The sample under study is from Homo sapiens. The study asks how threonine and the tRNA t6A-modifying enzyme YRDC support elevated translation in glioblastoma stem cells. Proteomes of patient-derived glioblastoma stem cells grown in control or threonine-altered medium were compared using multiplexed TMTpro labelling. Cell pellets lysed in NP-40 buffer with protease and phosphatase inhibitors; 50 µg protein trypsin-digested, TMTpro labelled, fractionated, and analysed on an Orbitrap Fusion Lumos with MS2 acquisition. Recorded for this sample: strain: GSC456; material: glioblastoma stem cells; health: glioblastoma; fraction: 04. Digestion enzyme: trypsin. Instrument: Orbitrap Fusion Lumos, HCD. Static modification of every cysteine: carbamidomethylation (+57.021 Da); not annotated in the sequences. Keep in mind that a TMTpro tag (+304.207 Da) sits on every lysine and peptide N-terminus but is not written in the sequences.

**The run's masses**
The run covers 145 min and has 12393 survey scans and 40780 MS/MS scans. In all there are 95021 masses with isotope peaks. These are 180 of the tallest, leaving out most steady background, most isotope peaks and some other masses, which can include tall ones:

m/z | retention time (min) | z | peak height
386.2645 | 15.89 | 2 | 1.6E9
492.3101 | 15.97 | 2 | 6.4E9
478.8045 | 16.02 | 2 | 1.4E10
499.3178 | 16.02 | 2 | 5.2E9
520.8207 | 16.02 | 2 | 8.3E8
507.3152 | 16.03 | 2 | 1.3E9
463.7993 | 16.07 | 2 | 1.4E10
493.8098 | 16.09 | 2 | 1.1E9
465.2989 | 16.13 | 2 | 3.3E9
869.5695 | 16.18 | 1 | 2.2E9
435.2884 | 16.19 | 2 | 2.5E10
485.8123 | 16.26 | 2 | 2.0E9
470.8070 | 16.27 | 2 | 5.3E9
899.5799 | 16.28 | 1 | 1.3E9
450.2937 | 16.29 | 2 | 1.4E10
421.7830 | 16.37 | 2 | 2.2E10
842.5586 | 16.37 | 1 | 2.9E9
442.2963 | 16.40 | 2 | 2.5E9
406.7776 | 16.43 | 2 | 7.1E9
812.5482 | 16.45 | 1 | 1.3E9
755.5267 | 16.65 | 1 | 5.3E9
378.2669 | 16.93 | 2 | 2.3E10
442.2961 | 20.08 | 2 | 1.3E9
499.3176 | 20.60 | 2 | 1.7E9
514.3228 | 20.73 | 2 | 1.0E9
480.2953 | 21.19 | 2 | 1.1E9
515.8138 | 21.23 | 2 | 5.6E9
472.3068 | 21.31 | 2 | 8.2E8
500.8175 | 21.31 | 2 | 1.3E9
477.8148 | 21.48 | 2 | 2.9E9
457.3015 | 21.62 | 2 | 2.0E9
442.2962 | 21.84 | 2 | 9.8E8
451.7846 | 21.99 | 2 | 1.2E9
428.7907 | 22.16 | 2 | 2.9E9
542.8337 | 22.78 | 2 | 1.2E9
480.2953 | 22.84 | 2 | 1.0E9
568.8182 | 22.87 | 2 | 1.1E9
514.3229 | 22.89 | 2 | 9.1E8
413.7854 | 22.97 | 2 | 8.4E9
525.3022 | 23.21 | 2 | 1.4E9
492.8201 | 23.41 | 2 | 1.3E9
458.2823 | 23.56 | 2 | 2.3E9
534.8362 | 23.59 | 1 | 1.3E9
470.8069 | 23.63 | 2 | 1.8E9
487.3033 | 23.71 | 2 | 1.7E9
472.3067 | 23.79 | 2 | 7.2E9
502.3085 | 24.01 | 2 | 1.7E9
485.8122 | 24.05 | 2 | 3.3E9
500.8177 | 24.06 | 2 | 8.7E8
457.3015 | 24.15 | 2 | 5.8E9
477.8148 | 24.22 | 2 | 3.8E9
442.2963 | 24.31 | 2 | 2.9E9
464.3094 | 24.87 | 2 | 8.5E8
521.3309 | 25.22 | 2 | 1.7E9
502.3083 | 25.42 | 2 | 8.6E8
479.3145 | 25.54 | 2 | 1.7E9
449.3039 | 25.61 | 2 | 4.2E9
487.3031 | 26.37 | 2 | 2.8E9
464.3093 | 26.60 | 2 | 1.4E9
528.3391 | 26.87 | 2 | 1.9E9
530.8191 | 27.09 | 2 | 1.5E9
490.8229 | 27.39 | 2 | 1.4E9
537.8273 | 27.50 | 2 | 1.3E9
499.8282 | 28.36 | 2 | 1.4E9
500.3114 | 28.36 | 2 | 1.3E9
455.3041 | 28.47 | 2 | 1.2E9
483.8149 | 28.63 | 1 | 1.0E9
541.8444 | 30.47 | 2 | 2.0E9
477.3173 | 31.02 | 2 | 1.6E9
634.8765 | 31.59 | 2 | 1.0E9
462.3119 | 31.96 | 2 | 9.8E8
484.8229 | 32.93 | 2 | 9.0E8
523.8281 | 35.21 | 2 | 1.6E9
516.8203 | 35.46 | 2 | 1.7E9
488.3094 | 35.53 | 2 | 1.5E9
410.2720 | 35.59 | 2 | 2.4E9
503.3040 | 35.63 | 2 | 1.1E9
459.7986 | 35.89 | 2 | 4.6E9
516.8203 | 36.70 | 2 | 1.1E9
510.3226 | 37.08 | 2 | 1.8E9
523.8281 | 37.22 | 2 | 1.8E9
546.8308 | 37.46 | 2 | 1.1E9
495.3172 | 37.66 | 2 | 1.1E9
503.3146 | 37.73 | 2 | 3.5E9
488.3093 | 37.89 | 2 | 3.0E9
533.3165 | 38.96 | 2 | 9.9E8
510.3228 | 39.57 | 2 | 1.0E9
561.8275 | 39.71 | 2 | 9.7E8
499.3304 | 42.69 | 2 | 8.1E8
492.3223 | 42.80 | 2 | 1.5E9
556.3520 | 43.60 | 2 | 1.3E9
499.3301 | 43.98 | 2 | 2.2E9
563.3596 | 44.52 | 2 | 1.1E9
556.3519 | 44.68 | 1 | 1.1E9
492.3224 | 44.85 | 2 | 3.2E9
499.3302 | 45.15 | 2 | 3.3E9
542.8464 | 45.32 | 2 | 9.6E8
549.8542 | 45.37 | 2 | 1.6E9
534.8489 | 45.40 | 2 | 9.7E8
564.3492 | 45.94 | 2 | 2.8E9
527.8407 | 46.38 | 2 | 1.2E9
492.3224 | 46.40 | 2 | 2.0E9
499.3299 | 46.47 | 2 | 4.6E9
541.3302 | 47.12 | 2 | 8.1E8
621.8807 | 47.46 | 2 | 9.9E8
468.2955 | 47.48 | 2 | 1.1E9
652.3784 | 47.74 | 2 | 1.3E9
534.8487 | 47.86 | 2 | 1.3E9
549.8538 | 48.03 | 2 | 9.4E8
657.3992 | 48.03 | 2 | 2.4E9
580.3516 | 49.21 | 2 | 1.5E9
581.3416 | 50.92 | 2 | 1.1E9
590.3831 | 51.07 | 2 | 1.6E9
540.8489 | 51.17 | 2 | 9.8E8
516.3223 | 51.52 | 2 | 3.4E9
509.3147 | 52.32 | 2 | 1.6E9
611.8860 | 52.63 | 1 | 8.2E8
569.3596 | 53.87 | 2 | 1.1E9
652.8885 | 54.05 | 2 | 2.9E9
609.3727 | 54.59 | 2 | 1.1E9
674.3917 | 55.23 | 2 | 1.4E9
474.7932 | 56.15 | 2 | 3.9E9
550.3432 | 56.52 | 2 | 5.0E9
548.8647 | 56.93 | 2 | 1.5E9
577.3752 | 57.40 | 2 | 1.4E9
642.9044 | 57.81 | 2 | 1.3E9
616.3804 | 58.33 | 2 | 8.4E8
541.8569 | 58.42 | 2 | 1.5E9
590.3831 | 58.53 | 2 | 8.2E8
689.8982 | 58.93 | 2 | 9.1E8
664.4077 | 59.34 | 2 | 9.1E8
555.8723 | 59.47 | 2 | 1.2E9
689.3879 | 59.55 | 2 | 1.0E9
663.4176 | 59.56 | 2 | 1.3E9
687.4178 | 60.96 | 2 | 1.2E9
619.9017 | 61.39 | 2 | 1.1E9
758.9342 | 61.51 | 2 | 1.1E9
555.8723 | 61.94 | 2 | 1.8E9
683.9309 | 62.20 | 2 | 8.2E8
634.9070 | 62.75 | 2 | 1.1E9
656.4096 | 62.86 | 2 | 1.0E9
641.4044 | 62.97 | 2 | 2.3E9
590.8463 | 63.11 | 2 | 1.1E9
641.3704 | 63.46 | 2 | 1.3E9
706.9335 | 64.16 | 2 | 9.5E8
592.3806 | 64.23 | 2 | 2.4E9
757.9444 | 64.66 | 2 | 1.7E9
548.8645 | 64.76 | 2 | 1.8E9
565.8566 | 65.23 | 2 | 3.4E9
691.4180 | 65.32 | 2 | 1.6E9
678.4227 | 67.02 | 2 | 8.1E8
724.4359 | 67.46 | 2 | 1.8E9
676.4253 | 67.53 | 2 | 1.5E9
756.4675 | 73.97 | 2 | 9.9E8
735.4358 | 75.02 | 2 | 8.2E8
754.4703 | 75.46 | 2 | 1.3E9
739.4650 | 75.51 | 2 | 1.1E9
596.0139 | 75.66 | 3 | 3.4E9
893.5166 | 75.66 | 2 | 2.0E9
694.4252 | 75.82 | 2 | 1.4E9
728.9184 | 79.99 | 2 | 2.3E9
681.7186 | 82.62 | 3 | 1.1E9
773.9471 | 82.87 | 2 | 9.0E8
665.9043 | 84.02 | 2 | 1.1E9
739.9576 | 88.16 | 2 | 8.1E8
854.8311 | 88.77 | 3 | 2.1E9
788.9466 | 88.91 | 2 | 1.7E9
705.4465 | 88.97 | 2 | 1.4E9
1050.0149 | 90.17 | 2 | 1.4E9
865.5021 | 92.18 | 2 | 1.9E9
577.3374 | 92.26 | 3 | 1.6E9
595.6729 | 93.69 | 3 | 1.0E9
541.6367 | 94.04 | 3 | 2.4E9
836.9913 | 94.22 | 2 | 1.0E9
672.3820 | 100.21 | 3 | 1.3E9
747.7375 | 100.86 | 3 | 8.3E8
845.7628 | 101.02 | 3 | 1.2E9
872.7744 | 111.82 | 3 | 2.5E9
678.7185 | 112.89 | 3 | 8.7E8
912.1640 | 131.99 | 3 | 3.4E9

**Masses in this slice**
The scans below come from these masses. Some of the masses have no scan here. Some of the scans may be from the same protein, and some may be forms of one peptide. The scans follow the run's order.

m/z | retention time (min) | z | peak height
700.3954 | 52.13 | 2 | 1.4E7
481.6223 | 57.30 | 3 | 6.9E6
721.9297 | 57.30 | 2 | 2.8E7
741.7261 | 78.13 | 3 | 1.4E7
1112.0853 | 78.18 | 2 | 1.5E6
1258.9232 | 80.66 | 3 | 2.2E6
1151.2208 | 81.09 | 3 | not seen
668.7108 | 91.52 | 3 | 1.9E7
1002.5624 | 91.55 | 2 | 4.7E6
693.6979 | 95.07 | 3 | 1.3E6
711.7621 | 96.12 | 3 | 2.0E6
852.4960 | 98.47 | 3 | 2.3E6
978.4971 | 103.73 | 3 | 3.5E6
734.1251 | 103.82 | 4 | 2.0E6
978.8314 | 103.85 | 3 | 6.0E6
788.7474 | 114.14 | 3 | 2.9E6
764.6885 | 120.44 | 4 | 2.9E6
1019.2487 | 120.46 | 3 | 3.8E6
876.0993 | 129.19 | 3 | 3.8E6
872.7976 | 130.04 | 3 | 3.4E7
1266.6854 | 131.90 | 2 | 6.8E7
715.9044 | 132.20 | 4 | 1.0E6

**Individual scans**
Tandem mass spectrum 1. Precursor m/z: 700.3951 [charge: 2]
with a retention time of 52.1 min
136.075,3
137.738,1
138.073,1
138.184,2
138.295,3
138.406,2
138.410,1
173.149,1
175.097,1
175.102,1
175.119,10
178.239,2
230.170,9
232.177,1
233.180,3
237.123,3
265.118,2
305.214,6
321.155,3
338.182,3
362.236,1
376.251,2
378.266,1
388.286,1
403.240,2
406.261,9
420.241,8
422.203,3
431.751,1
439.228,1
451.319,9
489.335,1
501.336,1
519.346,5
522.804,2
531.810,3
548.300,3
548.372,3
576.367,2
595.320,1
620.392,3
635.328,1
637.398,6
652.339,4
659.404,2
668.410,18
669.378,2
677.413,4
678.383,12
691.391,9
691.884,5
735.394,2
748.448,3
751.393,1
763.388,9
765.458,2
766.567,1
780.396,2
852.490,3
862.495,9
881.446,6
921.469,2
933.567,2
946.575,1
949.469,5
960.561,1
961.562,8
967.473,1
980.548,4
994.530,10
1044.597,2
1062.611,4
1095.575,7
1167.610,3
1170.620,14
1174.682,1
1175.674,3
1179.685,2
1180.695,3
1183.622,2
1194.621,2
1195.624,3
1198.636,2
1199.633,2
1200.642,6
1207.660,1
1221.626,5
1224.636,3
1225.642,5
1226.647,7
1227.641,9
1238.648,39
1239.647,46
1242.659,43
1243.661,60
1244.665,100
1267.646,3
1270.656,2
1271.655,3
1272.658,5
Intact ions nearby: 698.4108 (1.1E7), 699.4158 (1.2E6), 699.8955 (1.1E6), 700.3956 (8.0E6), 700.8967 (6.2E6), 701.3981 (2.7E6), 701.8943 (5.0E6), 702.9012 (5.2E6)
Peptide candidates:
1. TLTQGGVTYR 99%
Protein: Four and a half LIM domains protein 3 (FHL3, Q13643)
Explained peaks: y9 at 994.53; y1 at 175.12; precursor-H2O²⁺ at 691.39; b6 at 862.50; b1 at 406.26; b7 at 961.56; y8 at 881.45; tag ion at 305.21; precursor-NH3²⁺ at 691.88; b2 at 519.35; b8 at 1062.61; y6 at 652.34; y2-NH3 at 321.16; b3 at 620.39; b4 at 748.45; y3-NH3 at 422.20; y2 at 338.18; imm Y at 136.08; y7 at 780.40; a7 at 933.57; b8-H2O at 1044.60; y5 at 595.32; a1 at 378.27; b9-H2O at 1207.66; b2-H2O at 501.34; y3 at 439.23

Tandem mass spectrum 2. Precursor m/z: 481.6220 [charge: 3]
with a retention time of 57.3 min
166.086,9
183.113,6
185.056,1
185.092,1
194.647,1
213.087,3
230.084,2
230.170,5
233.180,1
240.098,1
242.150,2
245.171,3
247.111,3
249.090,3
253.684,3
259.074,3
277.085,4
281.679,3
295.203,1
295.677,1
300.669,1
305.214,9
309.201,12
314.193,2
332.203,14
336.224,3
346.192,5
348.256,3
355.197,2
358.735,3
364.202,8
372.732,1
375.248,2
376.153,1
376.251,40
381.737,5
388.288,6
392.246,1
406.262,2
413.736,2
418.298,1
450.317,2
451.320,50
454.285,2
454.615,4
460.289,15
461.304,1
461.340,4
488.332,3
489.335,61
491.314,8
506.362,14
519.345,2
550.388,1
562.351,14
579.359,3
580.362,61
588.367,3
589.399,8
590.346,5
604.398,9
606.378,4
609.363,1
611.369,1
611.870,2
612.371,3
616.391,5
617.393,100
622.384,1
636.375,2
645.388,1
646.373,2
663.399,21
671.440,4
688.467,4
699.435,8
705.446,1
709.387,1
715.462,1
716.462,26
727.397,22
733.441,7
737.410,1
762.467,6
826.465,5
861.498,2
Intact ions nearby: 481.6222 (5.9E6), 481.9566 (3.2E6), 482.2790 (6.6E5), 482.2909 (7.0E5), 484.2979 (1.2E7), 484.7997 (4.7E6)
Peptide candidates:
1. ALQVM[Oxidation]EK 99%
Protein: Small ribosomal subunit protein mS27 (MRPS27, Q92552)
Explained peaks: b3 at 617.39; b2 at 489.34; y2 at 580.36; y1 at 451.32; b1 at 376.25; b4 at 716.46; y3 at 727.40; y3-CH4SO at 663.40; precursor-CH4SO³⁺ at 460.29; y3-CH4SO²⁺ at 332.20; y2-H2O at 562.35; tag ion at 305.21; a3 at 589.40; y3²⁺ at 364.20; b4-NH3 at 699.44; y4-CH4SO at 762.47; y4 at 826.47; y4-CH4SO²⁺ at 381.74; a4 at 688.47; internal M[Oxidation]E at 277.09; a2 at 461.34; a1 at 348.26; y2-H2O²⁺ at 281.68; internal VM[Oxidation] at 247.11; internal M[Oxidation]E-CO at 249.09; internal M[Oxidation]E-H2O at 259.07; y4²⁺ at 413.74; y3-H2O²⁺ at 355.20; internal LQ at 242.15; y3-H2O at 709.39; internal VM[Oxidation]E at 376.15

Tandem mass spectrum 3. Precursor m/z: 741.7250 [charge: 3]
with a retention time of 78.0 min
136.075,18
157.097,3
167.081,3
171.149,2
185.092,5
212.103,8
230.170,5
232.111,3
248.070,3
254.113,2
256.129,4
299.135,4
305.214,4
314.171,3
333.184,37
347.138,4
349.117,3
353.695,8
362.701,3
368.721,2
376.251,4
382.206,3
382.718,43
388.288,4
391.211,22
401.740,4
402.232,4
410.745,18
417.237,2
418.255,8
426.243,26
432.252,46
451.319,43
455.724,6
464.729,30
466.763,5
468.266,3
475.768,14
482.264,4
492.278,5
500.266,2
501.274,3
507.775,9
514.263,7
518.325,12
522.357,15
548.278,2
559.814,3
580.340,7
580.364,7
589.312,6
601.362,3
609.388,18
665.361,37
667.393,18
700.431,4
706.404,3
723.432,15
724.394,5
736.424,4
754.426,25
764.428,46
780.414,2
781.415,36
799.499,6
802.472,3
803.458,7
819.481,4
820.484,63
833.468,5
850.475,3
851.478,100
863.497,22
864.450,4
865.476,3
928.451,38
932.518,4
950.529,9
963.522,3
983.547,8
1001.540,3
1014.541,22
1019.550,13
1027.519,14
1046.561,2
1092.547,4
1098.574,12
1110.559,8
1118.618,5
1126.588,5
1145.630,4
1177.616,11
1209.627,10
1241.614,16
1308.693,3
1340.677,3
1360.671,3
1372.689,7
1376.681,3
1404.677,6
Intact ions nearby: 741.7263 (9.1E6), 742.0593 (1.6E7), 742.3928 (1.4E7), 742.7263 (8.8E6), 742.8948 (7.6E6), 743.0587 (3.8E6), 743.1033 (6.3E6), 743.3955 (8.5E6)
Peptide candidates:
1. NVM[Oxidation]VVSCVYPSSEK 99%
Protein: Serine/threonine-protein phosphatase 4 regulatory subunit 2 (PPP4R2, Q9NY27)
Explained peaks: y5 at 851.48; b4 at 764.43; y1 at 451.32; b3 at 665.36; y5²⁺ at 426.24; y4 at 754.43; b5 at 863.50; y6 at 1014.54; y3 at 667.39; imm Y at 136.08; b2 at 518.33; b8 at 1209.63; y6²⁺ at 507.78; b6 at 950.53; b7 at 1110.56; b9 at 1372.69; y2 at 580.36; b5-CH4SO at 799.50; y5-H2O at 833.47; tag ion at 305.21; b6-H2O at 932.52; b8-CH4SO at 1145.63; b7-H2O at 1092.55; b4-CH4SO at 700.43; internal VSC at 347.14; b3-CH4SO at 601.36; b9-CH4SO at 1308.69; y9 at 1360.67; y5-H2O²⁺ at 417.24; b7-CH4SO at 1046.56

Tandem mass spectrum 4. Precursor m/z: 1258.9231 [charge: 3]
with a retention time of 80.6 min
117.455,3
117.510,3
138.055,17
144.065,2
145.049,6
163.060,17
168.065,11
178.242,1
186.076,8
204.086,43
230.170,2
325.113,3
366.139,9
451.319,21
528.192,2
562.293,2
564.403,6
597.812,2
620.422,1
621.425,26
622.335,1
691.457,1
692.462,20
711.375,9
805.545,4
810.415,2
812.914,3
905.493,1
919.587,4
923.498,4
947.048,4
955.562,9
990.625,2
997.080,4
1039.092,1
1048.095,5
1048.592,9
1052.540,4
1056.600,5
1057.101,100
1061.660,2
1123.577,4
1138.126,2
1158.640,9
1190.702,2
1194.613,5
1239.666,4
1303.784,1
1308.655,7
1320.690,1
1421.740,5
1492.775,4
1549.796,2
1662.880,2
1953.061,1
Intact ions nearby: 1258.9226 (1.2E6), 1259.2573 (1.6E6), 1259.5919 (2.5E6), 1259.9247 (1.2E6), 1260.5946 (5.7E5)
Peptide candidates:
1. N[Glycan:HexNAc2Hex9]STIEAANLAGLK 90%
Protein: Heat shock 70 kDa protein 13 (HSPA13, P48723)
Explained peaks: Y1²⁺ at 1057.10; HexNAc at 204.09; y3 at 621.43; y1 at 451.32; y4 at 692.46; HexNAc fragment at 138.06; HexNAc-2H2O at 168.07; Y0²⁺ at 955.56; Y2²⁺ at 1158.64; HexHexNAc at 366.14; HexNAc-H2O at 186.08; y2 at 564.40; Y3²⁺ at 1239.67; y6 at 919.59; y5 at 805.55; y8 at 1061.66; y9 at 1190.70; y7 at 990.63; Hex2HexNAc at 528.19; HexNAc fragment at 144.07; Y4²⁺ at 1320.69; y10 at 1303.78

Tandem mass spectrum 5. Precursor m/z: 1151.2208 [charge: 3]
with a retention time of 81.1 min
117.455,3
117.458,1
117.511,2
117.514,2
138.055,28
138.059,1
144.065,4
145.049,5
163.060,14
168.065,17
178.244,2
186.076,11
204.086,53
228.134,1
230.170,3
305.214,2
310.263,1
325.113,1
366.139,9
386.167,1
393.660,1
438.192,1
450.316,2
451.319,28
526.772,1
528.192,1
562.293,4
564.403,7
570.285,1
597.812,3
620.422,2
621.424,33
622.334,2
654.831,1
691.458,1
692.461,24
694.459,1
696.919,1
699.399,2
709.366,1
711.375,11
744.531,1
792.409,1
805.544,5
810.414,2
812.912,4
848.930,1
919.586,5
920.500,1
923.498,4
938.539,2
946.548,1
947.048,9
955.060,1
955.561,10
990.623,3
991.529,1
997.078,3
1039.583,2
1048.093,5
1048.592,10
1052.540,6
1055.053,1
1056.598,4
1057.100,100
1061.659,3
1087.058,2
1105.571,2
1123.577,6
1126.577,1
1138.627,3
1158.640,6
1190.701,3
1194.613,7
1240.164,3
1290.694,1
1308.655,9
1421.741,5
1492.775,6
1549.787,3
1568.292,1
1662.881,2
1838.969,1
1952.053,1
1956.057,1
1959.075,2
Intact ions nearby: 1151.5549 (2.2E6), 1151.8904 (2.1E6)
Peptide candidates:
1. N[Glycan:HexNAc2Hex7]STIEAANLAGLK selected as M+1 90%
Protein: Heat shock 70 kDa protein 13 (HSPA13, P48723)
Explained peaks: Y1²⁺ at 1057.10; HexNAc at 204.09; y3 at 621.42; y1 at 451.32; HexNAc fragment at 138.06; y4 at 692.46; HexNAc-2H2O at 168.07; HexNAc-H2O at 186.08; Y0²⁺ at 955.56; HexHexNAc at 366.14; y2 at 564.40; Y2²⁺ at 1158.64; y5 at 805.54; y6 at 919.59; HexNAc fragment at 144.07; y9 at 1190.70; y8 at 1061.66; y7 at 990.62; b8 at 1105.57; tag ion at 305.21; Hex2HexNAc at 528.19; b7 at 991.53; b6 at 920.50; internal EAAN at 386.17; internal NL at 228.13

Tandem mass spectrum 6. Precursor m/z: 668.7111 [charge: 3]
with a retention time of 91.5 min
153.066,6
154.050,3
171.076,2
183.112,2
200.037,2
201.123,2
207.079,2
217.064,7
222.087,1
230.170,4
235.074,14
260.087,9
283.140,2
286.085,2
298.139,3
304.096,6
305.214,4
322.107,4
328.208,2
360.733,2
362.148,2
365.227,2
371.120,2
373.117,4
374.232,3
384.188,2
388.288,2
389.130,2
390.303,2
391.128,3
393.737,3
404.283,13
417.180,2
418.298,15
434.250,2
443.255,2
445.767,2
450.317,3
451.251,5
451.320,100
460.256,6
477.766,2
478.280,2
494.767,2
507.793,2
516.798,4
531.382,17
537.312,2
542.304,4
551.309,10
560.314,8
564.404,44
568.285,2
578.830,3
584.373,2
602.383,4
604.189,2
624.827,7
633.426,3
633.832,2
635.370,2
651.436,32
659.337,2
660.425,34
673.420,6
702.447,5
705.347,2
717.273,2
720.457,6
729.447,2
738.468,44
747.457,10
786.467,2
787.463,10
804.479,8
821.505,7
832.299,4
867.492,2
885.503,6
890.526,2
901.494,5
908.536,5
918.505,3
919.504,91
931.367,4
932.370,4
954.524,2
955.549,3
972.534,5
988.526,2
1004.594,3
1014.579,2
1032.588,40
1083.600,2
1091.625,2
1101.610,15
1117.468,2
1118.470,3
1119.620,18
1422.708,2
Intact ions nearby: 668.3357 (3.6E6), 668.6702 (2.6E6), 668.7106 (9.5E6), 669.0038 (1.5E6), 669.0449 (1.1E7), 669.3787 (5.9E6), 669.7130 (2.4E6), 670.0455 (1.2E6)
Peptide candidates:
1. LLESGDLSM[Oxidation]SSIK 99%
Protein: AP-3 complex subunit delta-1 (AP3D1, O14617)
Explained peaks: y1 at 451.32; b6 at 919.50; y4 at 738.47; y2 at 564.40; b7 at 1032.59; b3 at 660.43; y3 at 651.44; b8 at 1119.62; b2 at 531.38; b8-H2O at 1101.61; b1 at 418.30; internal SM[Oxidation] at 235.07; b4 at 747.46; internal SGD at 260.09; b5 at 804.48; internal SM[Oxidation]-H2O at 217.06; y5-CH4SO at 821.51; y5 at 885.50; internal SM[Oxidation]S-H2O at 304.10; y4-H2O at 720.46; b6-H2O at 901.49; y6 at 972.53; y6-CH4SO at 908.54; tag ion at 305.21; internal SM[Oxidation]S at 322.11; a7 at 1004.59; y3-H2O at 633.43; internal LS at 201.12; y6-H2O²⁺ at 477.77; y5-H2O²⁺ at 434.25; y6-H2O at 954.52; b5-H2O at 786.47; a1 at 390.30; internal ESGD at 389.13; b7-H2O at 1014.58; y4-H2O²⁺ at 360.73; internal SM[Oxidation]-CO at 207.08; a8 at 1091.63; internal LS-H2O at 183.11; y5²⁺ at 443.26; b11-H2O at 1422.71; b4-H2O at 729.45; y5-H2O at 867.49

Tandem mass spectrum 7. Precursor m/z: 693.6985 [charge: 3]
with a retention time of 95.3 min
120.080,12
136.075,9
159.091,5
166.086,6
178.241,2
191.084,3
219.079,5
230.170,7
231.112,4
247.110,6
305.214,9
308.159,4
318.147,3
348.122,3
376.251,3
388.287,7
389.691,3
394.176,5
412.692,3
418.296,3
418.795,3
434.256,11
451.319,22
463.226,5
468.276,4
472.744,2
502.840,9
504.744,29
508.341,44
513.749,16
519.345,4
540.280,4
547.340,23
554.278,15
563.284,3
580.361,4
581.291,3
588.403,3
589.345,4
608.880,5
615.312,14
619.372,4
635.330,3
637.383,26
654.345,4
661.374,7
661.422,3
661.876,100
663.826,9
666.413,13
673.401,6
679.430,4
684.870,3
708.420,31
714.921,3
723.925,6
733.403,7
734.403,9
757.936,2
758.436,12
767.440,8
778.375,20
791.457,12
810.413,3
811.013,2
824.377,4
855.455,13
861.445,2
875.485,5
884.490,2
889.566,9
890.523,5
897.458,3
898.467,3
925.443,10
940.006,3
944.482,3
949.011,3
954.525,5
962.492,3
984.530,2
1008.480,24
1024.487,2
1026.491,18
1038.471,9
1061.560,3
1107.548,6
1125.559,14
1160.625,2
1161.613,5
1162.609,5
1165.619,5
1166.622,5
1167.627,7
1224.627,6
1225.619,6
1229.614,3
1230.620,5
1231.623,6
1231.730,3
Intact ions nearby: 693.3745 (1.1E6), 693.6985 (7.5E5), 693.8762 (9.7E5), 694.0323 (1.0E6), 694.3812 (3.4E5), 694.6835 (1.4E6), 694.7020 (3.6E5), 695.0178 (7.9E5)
Peptide candidates:
1. YM[Oxidation]YFTVVM[Oxidation]AEGK 99%
Protein: Pleckstrin homology-like domain family A member 1 (PHLDA1, Q8WV24)
Explained peaks: y2 at 508.34; y4 at 708.42; y3 at 637.38; b5-H2O at 1008.48; y1 at 451.32; b3 at 778.38; b5 at 1026.49; b2 at 615.31; b6 at 1125.56; y5 at 855.46; y5-CH4SO at 791.46; imm F at 120.08; b4 at 925.44; imm Y at 136.08; tag ion at 305.21; b7+i at 1225.62; b6-H2O at 1107.55; b7 at 1224.63; y6 at 954.53; y6-CH4SO at 890.52; b1 at 468.28; y3-H2O at 619.37; internal M[Oxidation]AE at 348.12; b6-CH4SO at 1061.56; internal VM[Oxidation]A at 318.15; b5-CH4SO at 962.49; b4-CH4SO at 861.45; b7-CH4SO at 1160.63

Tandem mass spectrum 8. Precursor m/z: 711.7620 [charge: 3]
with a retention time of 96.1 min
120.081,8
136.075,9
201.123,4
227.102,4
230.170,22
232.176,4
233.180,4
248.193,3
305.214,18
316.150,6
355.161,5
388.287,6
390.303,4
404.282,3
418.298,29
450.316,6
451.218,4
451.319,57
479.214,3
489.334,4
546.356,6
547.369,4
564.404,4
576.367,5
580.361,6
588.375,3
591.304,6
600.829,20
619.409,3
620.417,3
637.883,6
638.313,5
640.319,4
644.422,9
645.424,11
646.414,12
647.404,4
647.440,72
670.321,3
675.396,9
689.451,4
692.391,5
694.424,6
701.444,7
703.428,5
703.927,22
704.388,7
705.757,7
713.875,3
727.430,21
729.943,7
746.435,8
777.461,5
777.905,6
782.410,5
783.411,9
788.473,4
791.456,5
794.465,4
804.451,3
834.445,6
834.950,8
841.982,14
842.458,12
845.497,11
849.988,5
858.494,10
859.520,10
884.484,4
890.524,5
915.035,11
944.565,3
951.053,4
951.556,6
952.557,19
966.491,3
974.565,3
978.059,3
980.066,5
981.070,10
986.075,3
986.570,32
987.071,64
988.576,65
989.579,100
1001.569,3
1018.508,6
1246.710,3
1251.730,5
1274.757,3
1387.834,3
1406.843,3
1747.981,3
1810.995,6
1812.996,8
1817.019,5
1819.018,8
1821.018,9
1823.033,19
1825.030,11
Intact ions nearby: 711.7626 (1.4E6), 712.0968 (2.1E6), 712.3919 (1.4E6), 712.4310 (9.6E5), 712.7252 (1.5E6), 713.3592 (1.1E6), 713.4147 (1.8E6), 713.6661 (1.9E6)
Peptide candidates:
1. LQEALKDFEK 99%
Protein: Serine/threonine-protein phosphatase 4 regulatory subunit 2 (PPP4R2, Q9NY27)
Explained peaks: y1 at 451.32; b1 at 418.30; b7²⁺ at 703.93; y3 at 727.43; tag ion at 305.21; b9²⁺ at 841.98; y4 at 842.46; b6²⁺ at 646.41; b5 at 859.52; y9²⁺ at 858.49; b3 at 675.40; imm F at 120.08; b4 at 746.44; precursor-H2O³⁺ at 705.76; y7²⁺ at 729.94; b2 at 546.36; y5²⁺ at 637.88; y6²⁺ at 694.42; y2 at 580.36; y9-NH3²⁺ at 849.99; b8²⁺ at 777.46; a1 at 390.30; y8²⁺ at 794.47; a3 at 647.40; y5 at 1274.76; y6 at 1387.83; b7 at 1406.84

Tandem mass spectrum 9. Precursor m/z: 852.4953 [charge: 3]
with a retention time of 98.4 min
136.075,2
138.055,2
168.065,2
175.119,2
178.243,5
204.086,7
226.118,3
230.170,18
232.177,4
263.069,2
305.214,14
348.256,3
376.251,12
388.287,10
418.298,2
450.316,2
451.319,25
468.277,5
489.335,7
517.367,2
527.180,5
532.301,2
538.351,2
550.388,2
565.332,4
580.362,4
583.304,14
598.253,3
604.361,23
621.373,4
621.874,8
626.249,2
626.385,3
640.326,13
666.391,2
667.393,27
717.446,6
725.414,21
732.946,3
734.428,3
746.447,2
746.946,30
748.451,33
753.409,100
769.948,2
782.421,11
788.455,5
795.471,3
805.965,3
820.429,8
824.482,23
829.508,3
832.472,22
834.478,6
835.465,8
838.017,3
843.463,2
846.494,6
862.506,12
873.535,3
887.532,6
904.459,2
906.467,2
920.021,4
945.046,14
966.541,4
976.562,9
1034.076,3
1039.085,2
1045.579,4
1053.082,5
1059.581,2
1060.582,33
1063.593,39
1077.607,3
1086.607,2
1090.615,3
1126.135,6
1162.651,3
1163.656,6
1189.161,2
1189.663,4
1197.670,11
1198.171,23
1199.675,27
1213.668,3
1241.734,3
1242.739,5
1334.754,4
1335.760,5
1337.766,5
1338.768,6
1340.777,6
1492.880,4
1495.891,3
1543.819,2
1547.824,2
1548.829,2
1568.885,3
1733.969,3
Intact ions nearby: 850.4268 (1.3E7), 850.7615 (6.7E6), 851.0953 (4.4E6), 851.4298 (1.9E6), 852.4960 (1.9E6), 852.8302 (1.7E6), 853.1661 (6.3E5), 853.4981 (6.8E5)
Peptide candidates:
1. ALDIDLDKPLADSEK 99%
Protein: AP-3 complex subunit delta-1 (AP3D1, O14617)
Explained peaks: y7 at 1063.59; y8²⁺ at 748.45; b7 at 1060.58; b8²⁺ at 746.95; y3 at 667.39; y1 at 451.32; b3 at 604.36; b5 at 832.47; b12²⁺ at 945.05; tag ion at 305.21; b1 at 376.25; y10²⁺ at 862.51; y4 at 782.42; y12²⁺ at 976.56; b2 at 489.34; b4 at 717.45; b11²⁺ at 887.53; precursor-H2O³⁺ at 846.49; b14²⁺ at 1053.08; y6 at 966.54; y11²⁺ at 920.02; y2 at 580.36; b8 at 1492.88; y7-H2O at 1045.58; y9²⁺ at 805.97; y14²⁺ at 1090.62; y13²⁺ at 1034.08; y8 at 1495.89; b9²⁺ at 795.47; a1 at 348.26; y7²⁺ at 532.30

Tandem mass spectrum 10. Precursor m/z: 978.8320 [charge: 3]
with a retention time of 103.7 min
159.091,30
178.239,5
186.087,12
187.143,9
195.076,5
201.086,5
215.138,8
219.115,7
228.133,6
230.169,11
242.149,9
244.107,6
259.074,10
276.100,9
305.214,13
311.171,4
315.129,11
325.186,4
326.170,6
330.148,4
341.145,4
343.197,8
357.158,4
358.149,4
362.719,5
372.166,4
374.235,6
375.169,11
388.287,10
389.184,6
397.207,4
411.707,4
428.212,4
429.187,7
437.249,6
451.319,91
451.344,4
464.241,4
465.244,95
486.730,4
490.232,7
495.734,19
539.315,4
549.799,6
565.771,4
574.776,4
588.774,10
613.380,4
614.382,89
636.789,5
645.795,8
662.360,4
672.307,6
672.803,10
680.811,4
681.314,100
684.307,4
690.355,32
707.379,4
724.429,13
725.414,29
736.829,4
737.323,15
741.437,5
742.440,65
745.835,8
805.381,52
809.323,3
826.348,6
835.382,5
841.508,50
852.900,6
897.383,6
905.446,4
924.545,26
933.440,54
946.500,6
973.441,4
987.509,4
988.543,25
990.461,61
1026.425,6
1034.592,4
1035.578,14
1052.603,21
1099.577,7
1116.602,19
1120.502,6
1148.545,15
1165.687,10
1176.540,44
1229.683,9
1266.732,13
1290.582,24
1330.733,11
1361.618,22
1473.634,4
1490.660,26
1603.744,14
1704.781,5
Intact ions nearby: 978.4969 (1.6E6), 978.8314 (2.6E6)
Peptide candidates:
1. CPQDQGWNAEITLQM[Oxidation]VQYK selected as M+1 99%
Protein: Pleckstrin homology-like domain family A member 1 (PHLDA1, Q8WV24)
Explained peaks: b1 at 465.24; y1 at 451.32; y2 at 614.38; y3 at 742.44; b6 at 990.46; b5 at 933.44; b4 at 805.38; y4 at 841.51; b7 at 1176.54; b3 at 690.36; imm W at 159.09; y3-NH3 at 725.41; y5-CH4SO at 924.55; b10 at 1490.66; y5 at 988.54; b8 at 1290.58; b9 at 1361.62; y6-CH4SO at 1052.60; y6 at 1116.60; a7 at 1148.55; b11 at 1603.74; tag ion at 305.21; y3-H2O at 724.43; y8-CH4SO at 1266.73; internal QG at 186.09; y8 at 1330.73; internal QM[Oxidation]V at 375.17; internal NAE at 315.13; y7-CH4SO at 1165.69; y7 at 1229.68; internal QM[Oxidation] at 276.10; internal LQ at 242.15; internal IT-CO at 187.14; internal IT at 215.14; internal TLQ at 343.20; y6-NH3 at 1099.58; internal GWNA at 429.19; internal TLQM[Oxidation] at 490.23; internal LQM[Oxidation] at 389.18; internal GW at 244.11; internal VQ at 228.13; a1 at 437.25; b12 at 1704.78; internal AE at 201.09; b6-NH3 at 973.44; a5 at 905.45; internal TLQ-H2O at 325.19; internal GWN at 358.15; b10-NH3 at 1473.63; internal PQD at 341.15; a3 at 662.36; internal QGW at 372.17; internal NAEI at 428.21

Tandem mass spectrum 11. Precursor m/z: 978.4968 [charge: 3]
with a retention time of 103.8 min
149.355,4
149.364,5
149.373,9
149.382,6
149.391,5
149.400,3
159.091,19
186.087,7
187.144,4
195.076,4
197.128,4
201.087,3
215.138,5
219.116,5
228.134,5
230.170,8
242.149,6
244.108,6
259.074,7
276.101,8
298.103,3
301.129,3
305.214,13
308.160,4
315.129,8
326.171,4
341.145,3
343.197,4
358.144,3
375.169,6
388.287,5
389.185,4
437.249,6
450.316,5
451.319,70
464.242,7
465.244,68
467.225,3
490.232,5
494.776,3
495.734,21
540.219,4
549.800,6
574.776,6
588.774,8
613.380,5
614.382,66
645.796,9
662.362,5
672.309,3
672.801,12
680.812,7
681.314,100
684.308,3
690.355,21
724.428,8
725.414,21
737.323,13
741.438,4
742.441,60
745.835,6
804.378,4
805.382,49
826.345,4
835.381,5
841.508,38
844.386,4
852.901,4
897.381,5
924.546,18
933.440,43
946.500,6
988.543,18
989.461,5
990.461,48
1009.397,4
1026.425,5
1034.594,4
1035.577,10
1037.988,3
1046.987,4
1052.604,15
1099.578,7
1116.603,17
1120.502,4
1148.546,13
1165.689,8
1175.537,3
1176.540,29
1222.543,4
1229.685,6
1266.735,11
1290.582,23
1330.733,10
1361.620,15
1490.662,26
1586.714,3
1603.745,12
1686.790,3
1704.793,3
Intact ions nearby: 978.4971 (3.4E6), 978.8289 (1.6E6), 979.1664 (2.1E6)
Peptide candidates:
1. CPQDQGWNAEITLQM[Oxidation]VQYK 99%
Protein: Pleckstrin homology-like domain family A member 1 (PHLDA1, Q8WV24)
Explained peaks: y1 at 451.32; b1 at 465.24; y2 at 614.38; y3 at 742.44; b4 at 805.38; b6 at 990.46; b5 at 933.44; y4 at 841.51; b7 at 1176.54; b10 at 1490.66; b8 at 1290.58; y3-NH3 at 725.41; b3 at 690.36; imm W at 159.09; y5 at 988.54; y5-CH4SO at 924.55; y6 at 1116.60; b9 at 1361.62; y6-CH4SO at 1052.60; tag ion at 305.21; a7 at 1148.55; b11 at 1603.75; y8-CH4SO at 1266.74; y8 at 1330.73; internal NAE at 315.13; y3-H2O at 724.43; y7-CH4SO at 1165.69; internal QM[Oxidation] at 276.10; internal QG at 186.09; y6-NH3 at 1099.58; a1 at 437.25; internal LQ at 242.15; y7 at 1229.69; internal GW at 244.11; internal QM[Oxidation]V at 375.17; internal TLQM[Oxidation] at 490.23; a3 at 662.36; internal IT at 215.14; internal VQ at 228.13; internal IT-H2O at 197.13; internal LQM[Oxidation] at 389.19; internal IT-CO at 187.14; internal TLQ at 343.20; internal AE at 201.09; b12-H2O at 1686.79; internal WN at 301.13; y5²⁺ at 494.78; internal PQD at 341.15; b11-NH3 at 1586.71; b12 at 1704.79

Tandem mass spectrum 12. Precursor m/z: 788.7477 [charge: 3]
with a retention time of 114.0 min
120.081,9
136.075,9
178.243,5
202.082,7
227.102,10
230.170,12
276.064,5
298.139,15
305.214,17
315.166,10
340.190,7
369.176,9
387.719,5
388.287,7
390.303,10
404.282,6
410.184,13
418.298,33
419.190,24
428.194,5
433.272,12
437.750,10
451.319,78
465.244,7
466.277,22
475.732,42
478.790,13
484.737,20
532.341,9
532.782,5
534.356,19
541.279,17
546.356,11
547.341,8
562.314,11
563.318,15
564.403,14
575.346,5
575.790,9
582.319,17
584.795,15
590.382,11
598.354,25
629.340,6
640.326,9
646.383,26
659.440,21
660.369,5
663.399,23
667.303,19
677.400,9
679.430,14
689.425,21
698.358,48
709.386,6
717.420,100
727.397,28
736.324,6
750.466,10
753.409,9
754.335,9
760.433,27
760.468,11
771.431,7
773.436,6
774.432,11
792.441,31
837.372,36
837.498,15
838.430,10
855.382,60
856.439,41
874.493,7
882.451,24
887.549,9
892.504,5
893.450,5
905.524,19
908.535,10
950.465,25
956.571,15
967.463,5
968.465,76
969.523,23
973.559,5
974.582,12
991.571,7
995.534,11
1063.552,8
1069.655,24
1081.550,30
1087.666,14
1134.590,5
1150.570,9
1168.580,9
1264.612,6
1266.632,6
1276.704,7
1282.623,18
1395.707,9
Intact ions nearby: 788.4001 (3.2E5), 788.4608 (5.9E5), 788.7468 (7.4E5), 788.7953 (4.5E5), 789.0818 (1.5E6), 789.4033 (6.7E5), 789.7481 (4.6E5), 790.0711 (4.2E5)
Peptide candidates:
1. CSDSTLLSNLLEEM[Oxidation]K 99%
Protein: AP-3 complex subunit delta-1 (AP3D1, O14617)
Explained peaks: y1 at 451.32; b6 at 968.47; b5 at 855.38; y4 at 856.44; b5-H2O at 837.37; y4-CH4SO at 792.44; b7 at 1081.55; y3 at 727.40; y2 at 598.35; y3-CH4SO at 663.40; y5 at 969.52; y5-CH4SO at 905.52; y2-CH4SO at 534.36; b3 at 667.30; b9 at 1282.62; tag ion at 305.21; internal LSN at 315.17; y4-H2O at 838.43; b10 at 1395.71; b8-H2O at 1150.57; b4 at 754.34; b8 at 1168.58; b1 at 465.24; b4-H2O at 736.32; b9-H2O at 1264.61; y3-H2O at 709.39
Another precursor seems to contribute: QIIEVSLPEAAASADLK (3+), giving b2 at 546.36; y2 at 564.40; b3 at 659.44; y3 at 679.43; y4 at 750.47; y5 at 837.50; b5 at 887.55; y6 at 908.54; b6 at 974.58; b7 at 1087.67; y10 at 1276.70

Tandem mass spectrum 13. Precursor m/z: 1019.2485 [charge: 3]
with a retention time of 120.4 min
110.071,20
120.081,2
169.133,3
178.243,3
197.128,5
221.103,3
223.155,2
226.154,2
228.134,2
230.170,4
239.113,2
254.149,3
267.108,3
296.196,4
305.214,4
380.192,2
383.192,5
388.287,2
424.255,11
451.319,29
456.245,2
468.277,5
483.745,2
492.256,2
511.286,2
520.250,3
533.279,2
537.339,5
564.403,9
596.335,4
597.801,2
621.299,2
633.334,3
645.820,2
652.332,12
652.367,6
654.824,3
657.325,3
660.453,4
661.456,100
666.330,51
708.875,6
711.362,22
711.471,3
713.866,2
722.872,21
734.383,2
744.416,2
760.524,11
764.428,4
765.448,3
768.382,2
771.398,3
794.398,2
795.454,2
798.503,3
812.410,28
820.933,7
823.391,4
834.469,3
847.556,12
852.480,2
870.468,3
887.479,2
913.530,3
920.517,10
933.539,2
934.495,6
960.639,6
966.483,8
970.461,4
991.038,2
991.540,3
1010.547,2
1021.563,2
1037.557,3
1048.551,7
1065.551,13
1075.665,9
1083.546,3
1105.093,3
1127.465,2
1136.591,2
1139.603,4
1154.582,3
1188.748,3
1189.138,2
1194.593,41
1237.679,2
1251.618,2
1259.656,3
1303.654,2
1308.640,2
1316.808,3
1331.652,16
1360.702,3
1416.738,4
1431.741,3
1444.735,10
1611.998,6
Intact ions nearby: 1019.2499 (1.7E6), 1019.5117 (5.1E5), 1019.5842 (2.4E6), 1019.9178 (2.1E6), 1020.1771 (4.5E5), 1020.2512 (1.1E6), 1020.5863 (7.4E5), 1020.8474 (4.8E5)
Peptide candidates:
1. YQDTPGVEHIPVVQIDLSVPLK 99%
Protein: AP-3 complex subunit delta-1 (AP3D1, O14617)
Explained peaks: y3 at 661.46; b9²⁺ at 666.33; b8 at 1194.59; y1 at 451.32; b4 at 812.41; b3 at 711.36; b10²⁺ at 722.87; imm H at 110.07; b9 at 1331.65; b7 at 1065.55; y5 at 847.56; y4 at 760.52; internal PVVQ at 424.26; b10 at 1444.74; y2 at 564.40; y7 at 1075.67; b6 at 966.48; b12²⁺ at 820.93; b16²⁺ at 1048.55; y6 at 960.64; internal PVVQID at 652.37; b14²⁺ at 934.50; y12 at 1612.00; internal PGVE at 383.19; b1 at 468.28; internal PV at 197.13; internal PVVQI at 537.34; b18-H2O²⁺ at 1139.60; internal PVV at 296.20; a10 at 1416.74; b2 at 596.34; tag ion at 305.21; b13²⁺ at 870.47; internal PV-CO at 169.13; internal EH at 267.11; y8 at 1188.75; internal PGVEH at 520.25; a7 at 1037.56; b17²⁺ at 1105.09; b15²⁺+i at 991.54; b11²⁺ at 771.40; internal PGV at 254.15; b9-H2O²⁺ at 657.33; internal PGVEHI at 633.33; y9 at 1316.81; a9 at 1303.65; internal VQ at 228.13; b4-H2O at 794.40; internal EHI at 380.19; b15²⁺ at 991.04; internal EH-CO at 239.11; internal VQID at 456.25; b10-H2O²⁺ at 713.87; b19-H2O²⁺ at 1189.14

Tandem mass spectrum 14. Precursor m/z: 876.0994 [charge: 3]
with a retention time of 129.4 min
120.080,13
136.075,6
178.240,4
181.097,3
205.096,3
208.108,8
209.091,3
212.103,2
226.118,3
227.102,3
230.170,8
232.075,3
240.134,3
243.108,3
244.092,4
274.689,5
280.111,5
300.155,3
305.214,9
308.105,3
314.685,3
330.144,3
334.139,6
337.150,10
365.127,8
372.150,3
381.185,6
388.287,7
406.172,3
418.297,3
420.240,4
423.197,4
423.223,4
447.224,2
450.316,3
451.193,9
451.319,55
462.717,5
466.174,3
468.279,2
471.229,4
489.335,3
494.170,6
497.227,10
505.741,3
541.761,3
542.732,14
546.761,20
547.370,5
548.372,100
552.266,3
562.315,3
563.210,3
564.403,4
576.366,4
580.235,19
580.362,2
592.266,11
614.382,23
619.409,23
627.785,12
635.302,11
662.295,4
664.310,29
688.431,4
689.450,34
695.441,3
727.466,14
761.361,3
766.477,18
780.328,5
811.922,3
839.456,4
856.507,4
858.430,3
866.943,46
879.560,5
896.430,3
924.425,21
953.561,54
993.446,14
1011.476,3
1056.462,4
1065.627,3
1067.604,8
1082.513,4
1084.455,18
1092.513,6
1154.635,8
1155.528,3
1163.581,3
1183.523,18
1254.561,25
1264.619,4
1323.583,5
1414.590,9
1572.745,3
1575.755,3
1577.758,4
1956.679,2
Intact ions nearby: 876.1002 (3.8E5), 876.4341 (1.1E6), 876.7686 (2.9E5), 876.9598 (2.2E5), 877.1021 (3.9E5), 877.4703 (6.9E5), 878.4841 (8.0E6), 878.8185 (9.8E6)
Peptide candidates:
1. DEDPYCVACFGELFAPK 99%
Protein: Four and a half LIM domains protein 3 (FHL3, Q13643)
Explained peaks: y2 at 548.37; y1 at 451.32; b3 at 664.31; b8 at 1254.56; y3 at 619.41; b5 at 924.43; b6 at 1084.46; b7 at 1183.52; y4 at 766.48; imm F at 120.08; b9 at 1414.59; tag ion at 305.21; internal CFG at 365.13; internal FGE at 334.14; imm Y at 136.08; internal CFGE at 494.17; y2²⁺ at 274.69; y5 at 879.56; b1 at 420.24; a6 at 1056.46; b4 at 761.36; y7 at 1065.63; a5 at 896.43; a7 at 1155.53; internal GEL at 300.16; internal FGEL at 447.22

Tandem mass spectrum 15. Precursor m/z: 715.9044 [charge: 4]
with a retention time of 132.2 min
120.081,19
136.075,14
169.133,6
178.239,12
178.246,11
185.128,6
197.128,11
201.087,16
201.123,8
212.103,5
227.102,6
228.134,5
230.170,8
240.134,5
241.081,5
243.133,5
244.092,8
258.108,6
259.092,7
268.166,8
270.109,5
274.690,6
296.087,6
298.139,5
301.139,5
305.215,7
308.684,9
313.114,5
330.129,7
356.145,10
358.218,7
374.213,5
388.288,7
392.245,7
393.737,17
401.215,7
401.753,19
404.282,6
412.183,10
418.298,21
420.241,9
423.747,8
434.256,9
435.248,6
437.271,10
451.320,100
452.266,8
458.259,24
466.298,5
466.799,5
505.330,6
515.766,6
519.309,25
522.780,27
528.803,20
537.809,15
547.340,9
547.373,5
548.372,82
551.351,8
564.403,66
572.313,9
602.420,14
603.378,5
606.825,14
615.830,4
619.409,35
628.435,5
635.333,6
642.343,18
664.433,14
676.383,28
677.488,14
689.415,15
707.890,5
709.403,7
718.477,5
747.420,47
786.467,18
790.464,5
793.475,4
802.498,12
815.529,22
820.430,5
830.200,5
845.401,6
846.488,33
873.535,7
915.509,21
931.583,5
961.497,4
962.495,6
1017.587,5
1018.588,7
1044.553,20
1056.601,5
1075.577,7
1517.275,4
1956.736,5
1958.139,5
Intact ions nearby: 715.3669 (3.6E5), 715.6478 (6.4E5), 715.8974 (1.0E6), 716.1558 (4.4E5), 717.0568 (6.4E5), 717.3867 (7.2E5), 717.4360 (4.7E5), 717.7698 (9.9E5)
Peptide candidates:
1. DVPVAEEVSALFAGELNPVAPK 90%
Protein: AP-3 complex subunit delta-1 (AP3D1, O14617)
Explained peaks: y1 at 451.32; y2 at 548.37; y3 at 619.41; b2 at 519.31; y5 at 815.53; b6 at 915.51; b7 at 1044.55; imm F at 120.08; b5 at 786.47; b1 at 420.24; internal PVA at 268.17; tag ion at 305.22; a1 at 392.25; internal AEE at 330.13; y2²⁺ at 274.69; internal AGE at 258.11; y4 at 718.48

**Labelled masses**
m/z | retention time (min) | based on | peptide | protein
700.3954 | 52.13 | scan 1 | TLTQGGVTYR | FHL3
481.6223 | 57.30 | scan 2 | ALQVM[Oxidation]EK | MRPS27
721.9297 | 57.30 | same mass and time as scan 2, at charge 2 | ALQVM[Oxidation]EK | MRPS27
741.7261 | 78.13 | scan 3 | NVM[Oxidation]VVSCVYPSSEK | PPP4R2
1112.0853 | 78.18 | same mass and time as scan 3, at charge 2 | NVM[Oxidation]VVSCVYPSSEK | PPP4R2
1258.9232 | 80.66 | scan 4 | N[Glycan:HexNAc2Hex9]STIEAANLAGLK | HSPA13
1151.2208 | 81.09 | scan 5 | N[Glycan:HexNAc2Hex7]STIEAANLAGLK selected as M+1 | HSPA13
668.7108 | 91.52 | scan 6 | LLESGDLSM[Oxidation]SSIK | AP3D1
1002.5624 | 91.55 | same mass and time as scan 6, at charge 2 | LLESGDLSM[Oxidation]SSIK | AP3D1
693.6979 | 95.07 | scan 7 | YM[Oxidation]YFTVVM[Oxidation]AEGK | PHLDA1
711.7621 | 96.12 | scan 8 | LQEALKDFEK | PPP4R2
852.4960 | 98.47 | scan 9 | ALDIDLDKPLADSEK | AP3D1
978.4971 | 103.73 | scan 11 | CPQDQGWNAEITLQM[Oxidation]VQYK | PHLDA1
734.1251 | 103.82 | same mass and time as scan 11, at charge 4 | CPQDQGWNAEITLQM[Oxidation]VQYK | PHLDA1
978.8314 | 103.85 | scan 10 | CPQDQGWNAEITLQM[Oxidation]VQYK selected as M+1 | PHLDA1
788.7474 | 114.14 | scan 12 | CSDSTLLSNLLEEM[Oxidation]K | AP3D1
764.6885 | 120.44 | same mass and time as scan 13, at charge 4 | YQDTPGVEHIPVVQIDLSVPLK | AP3D1
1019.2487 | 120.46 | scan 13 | YQDTPGVEHIPVVQIDLSVPLK | AP3D1
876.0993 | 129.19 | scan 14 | DEDPYCVACFGELFAPK | FHL3
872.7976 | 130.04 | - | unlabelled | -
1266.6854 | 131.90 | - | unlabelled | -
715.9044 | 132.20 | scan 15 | DVPVAEEVSALFAGELNPVAPK | AP3D1

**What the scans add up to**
- Scans 1 and 14: 2 peptides of Four and a half LIM domains protein 3 (FHL3, Q13643). These scans cover residues 168-177 and 204-220 of its 280 residues.
- Scans 3 and 8: 2 peptides of Serine/threonine-protein phosphatase 4 regulatory subunit 2 (PPP4R2, Q9NY27). These scans cover residues 6-15 and 128-141 of its 417 residues.
- Scans 6, 9, 12, 13 and 15: 5 peptides of AP-3 complex subunit delta-1 (AP3D1, O14617). These scans cover residues 589-610, 693-714, 801-815, 1061-1073 and 1133-1147 of its 1153 residues.
- Scans 7, 10 and 11: 2 peptides of Pleckstrin homology-like domain family A member 1 (PHLDA1, Q8WV24). These scans cover residues 249-260 and 266-284 of its 401 residues.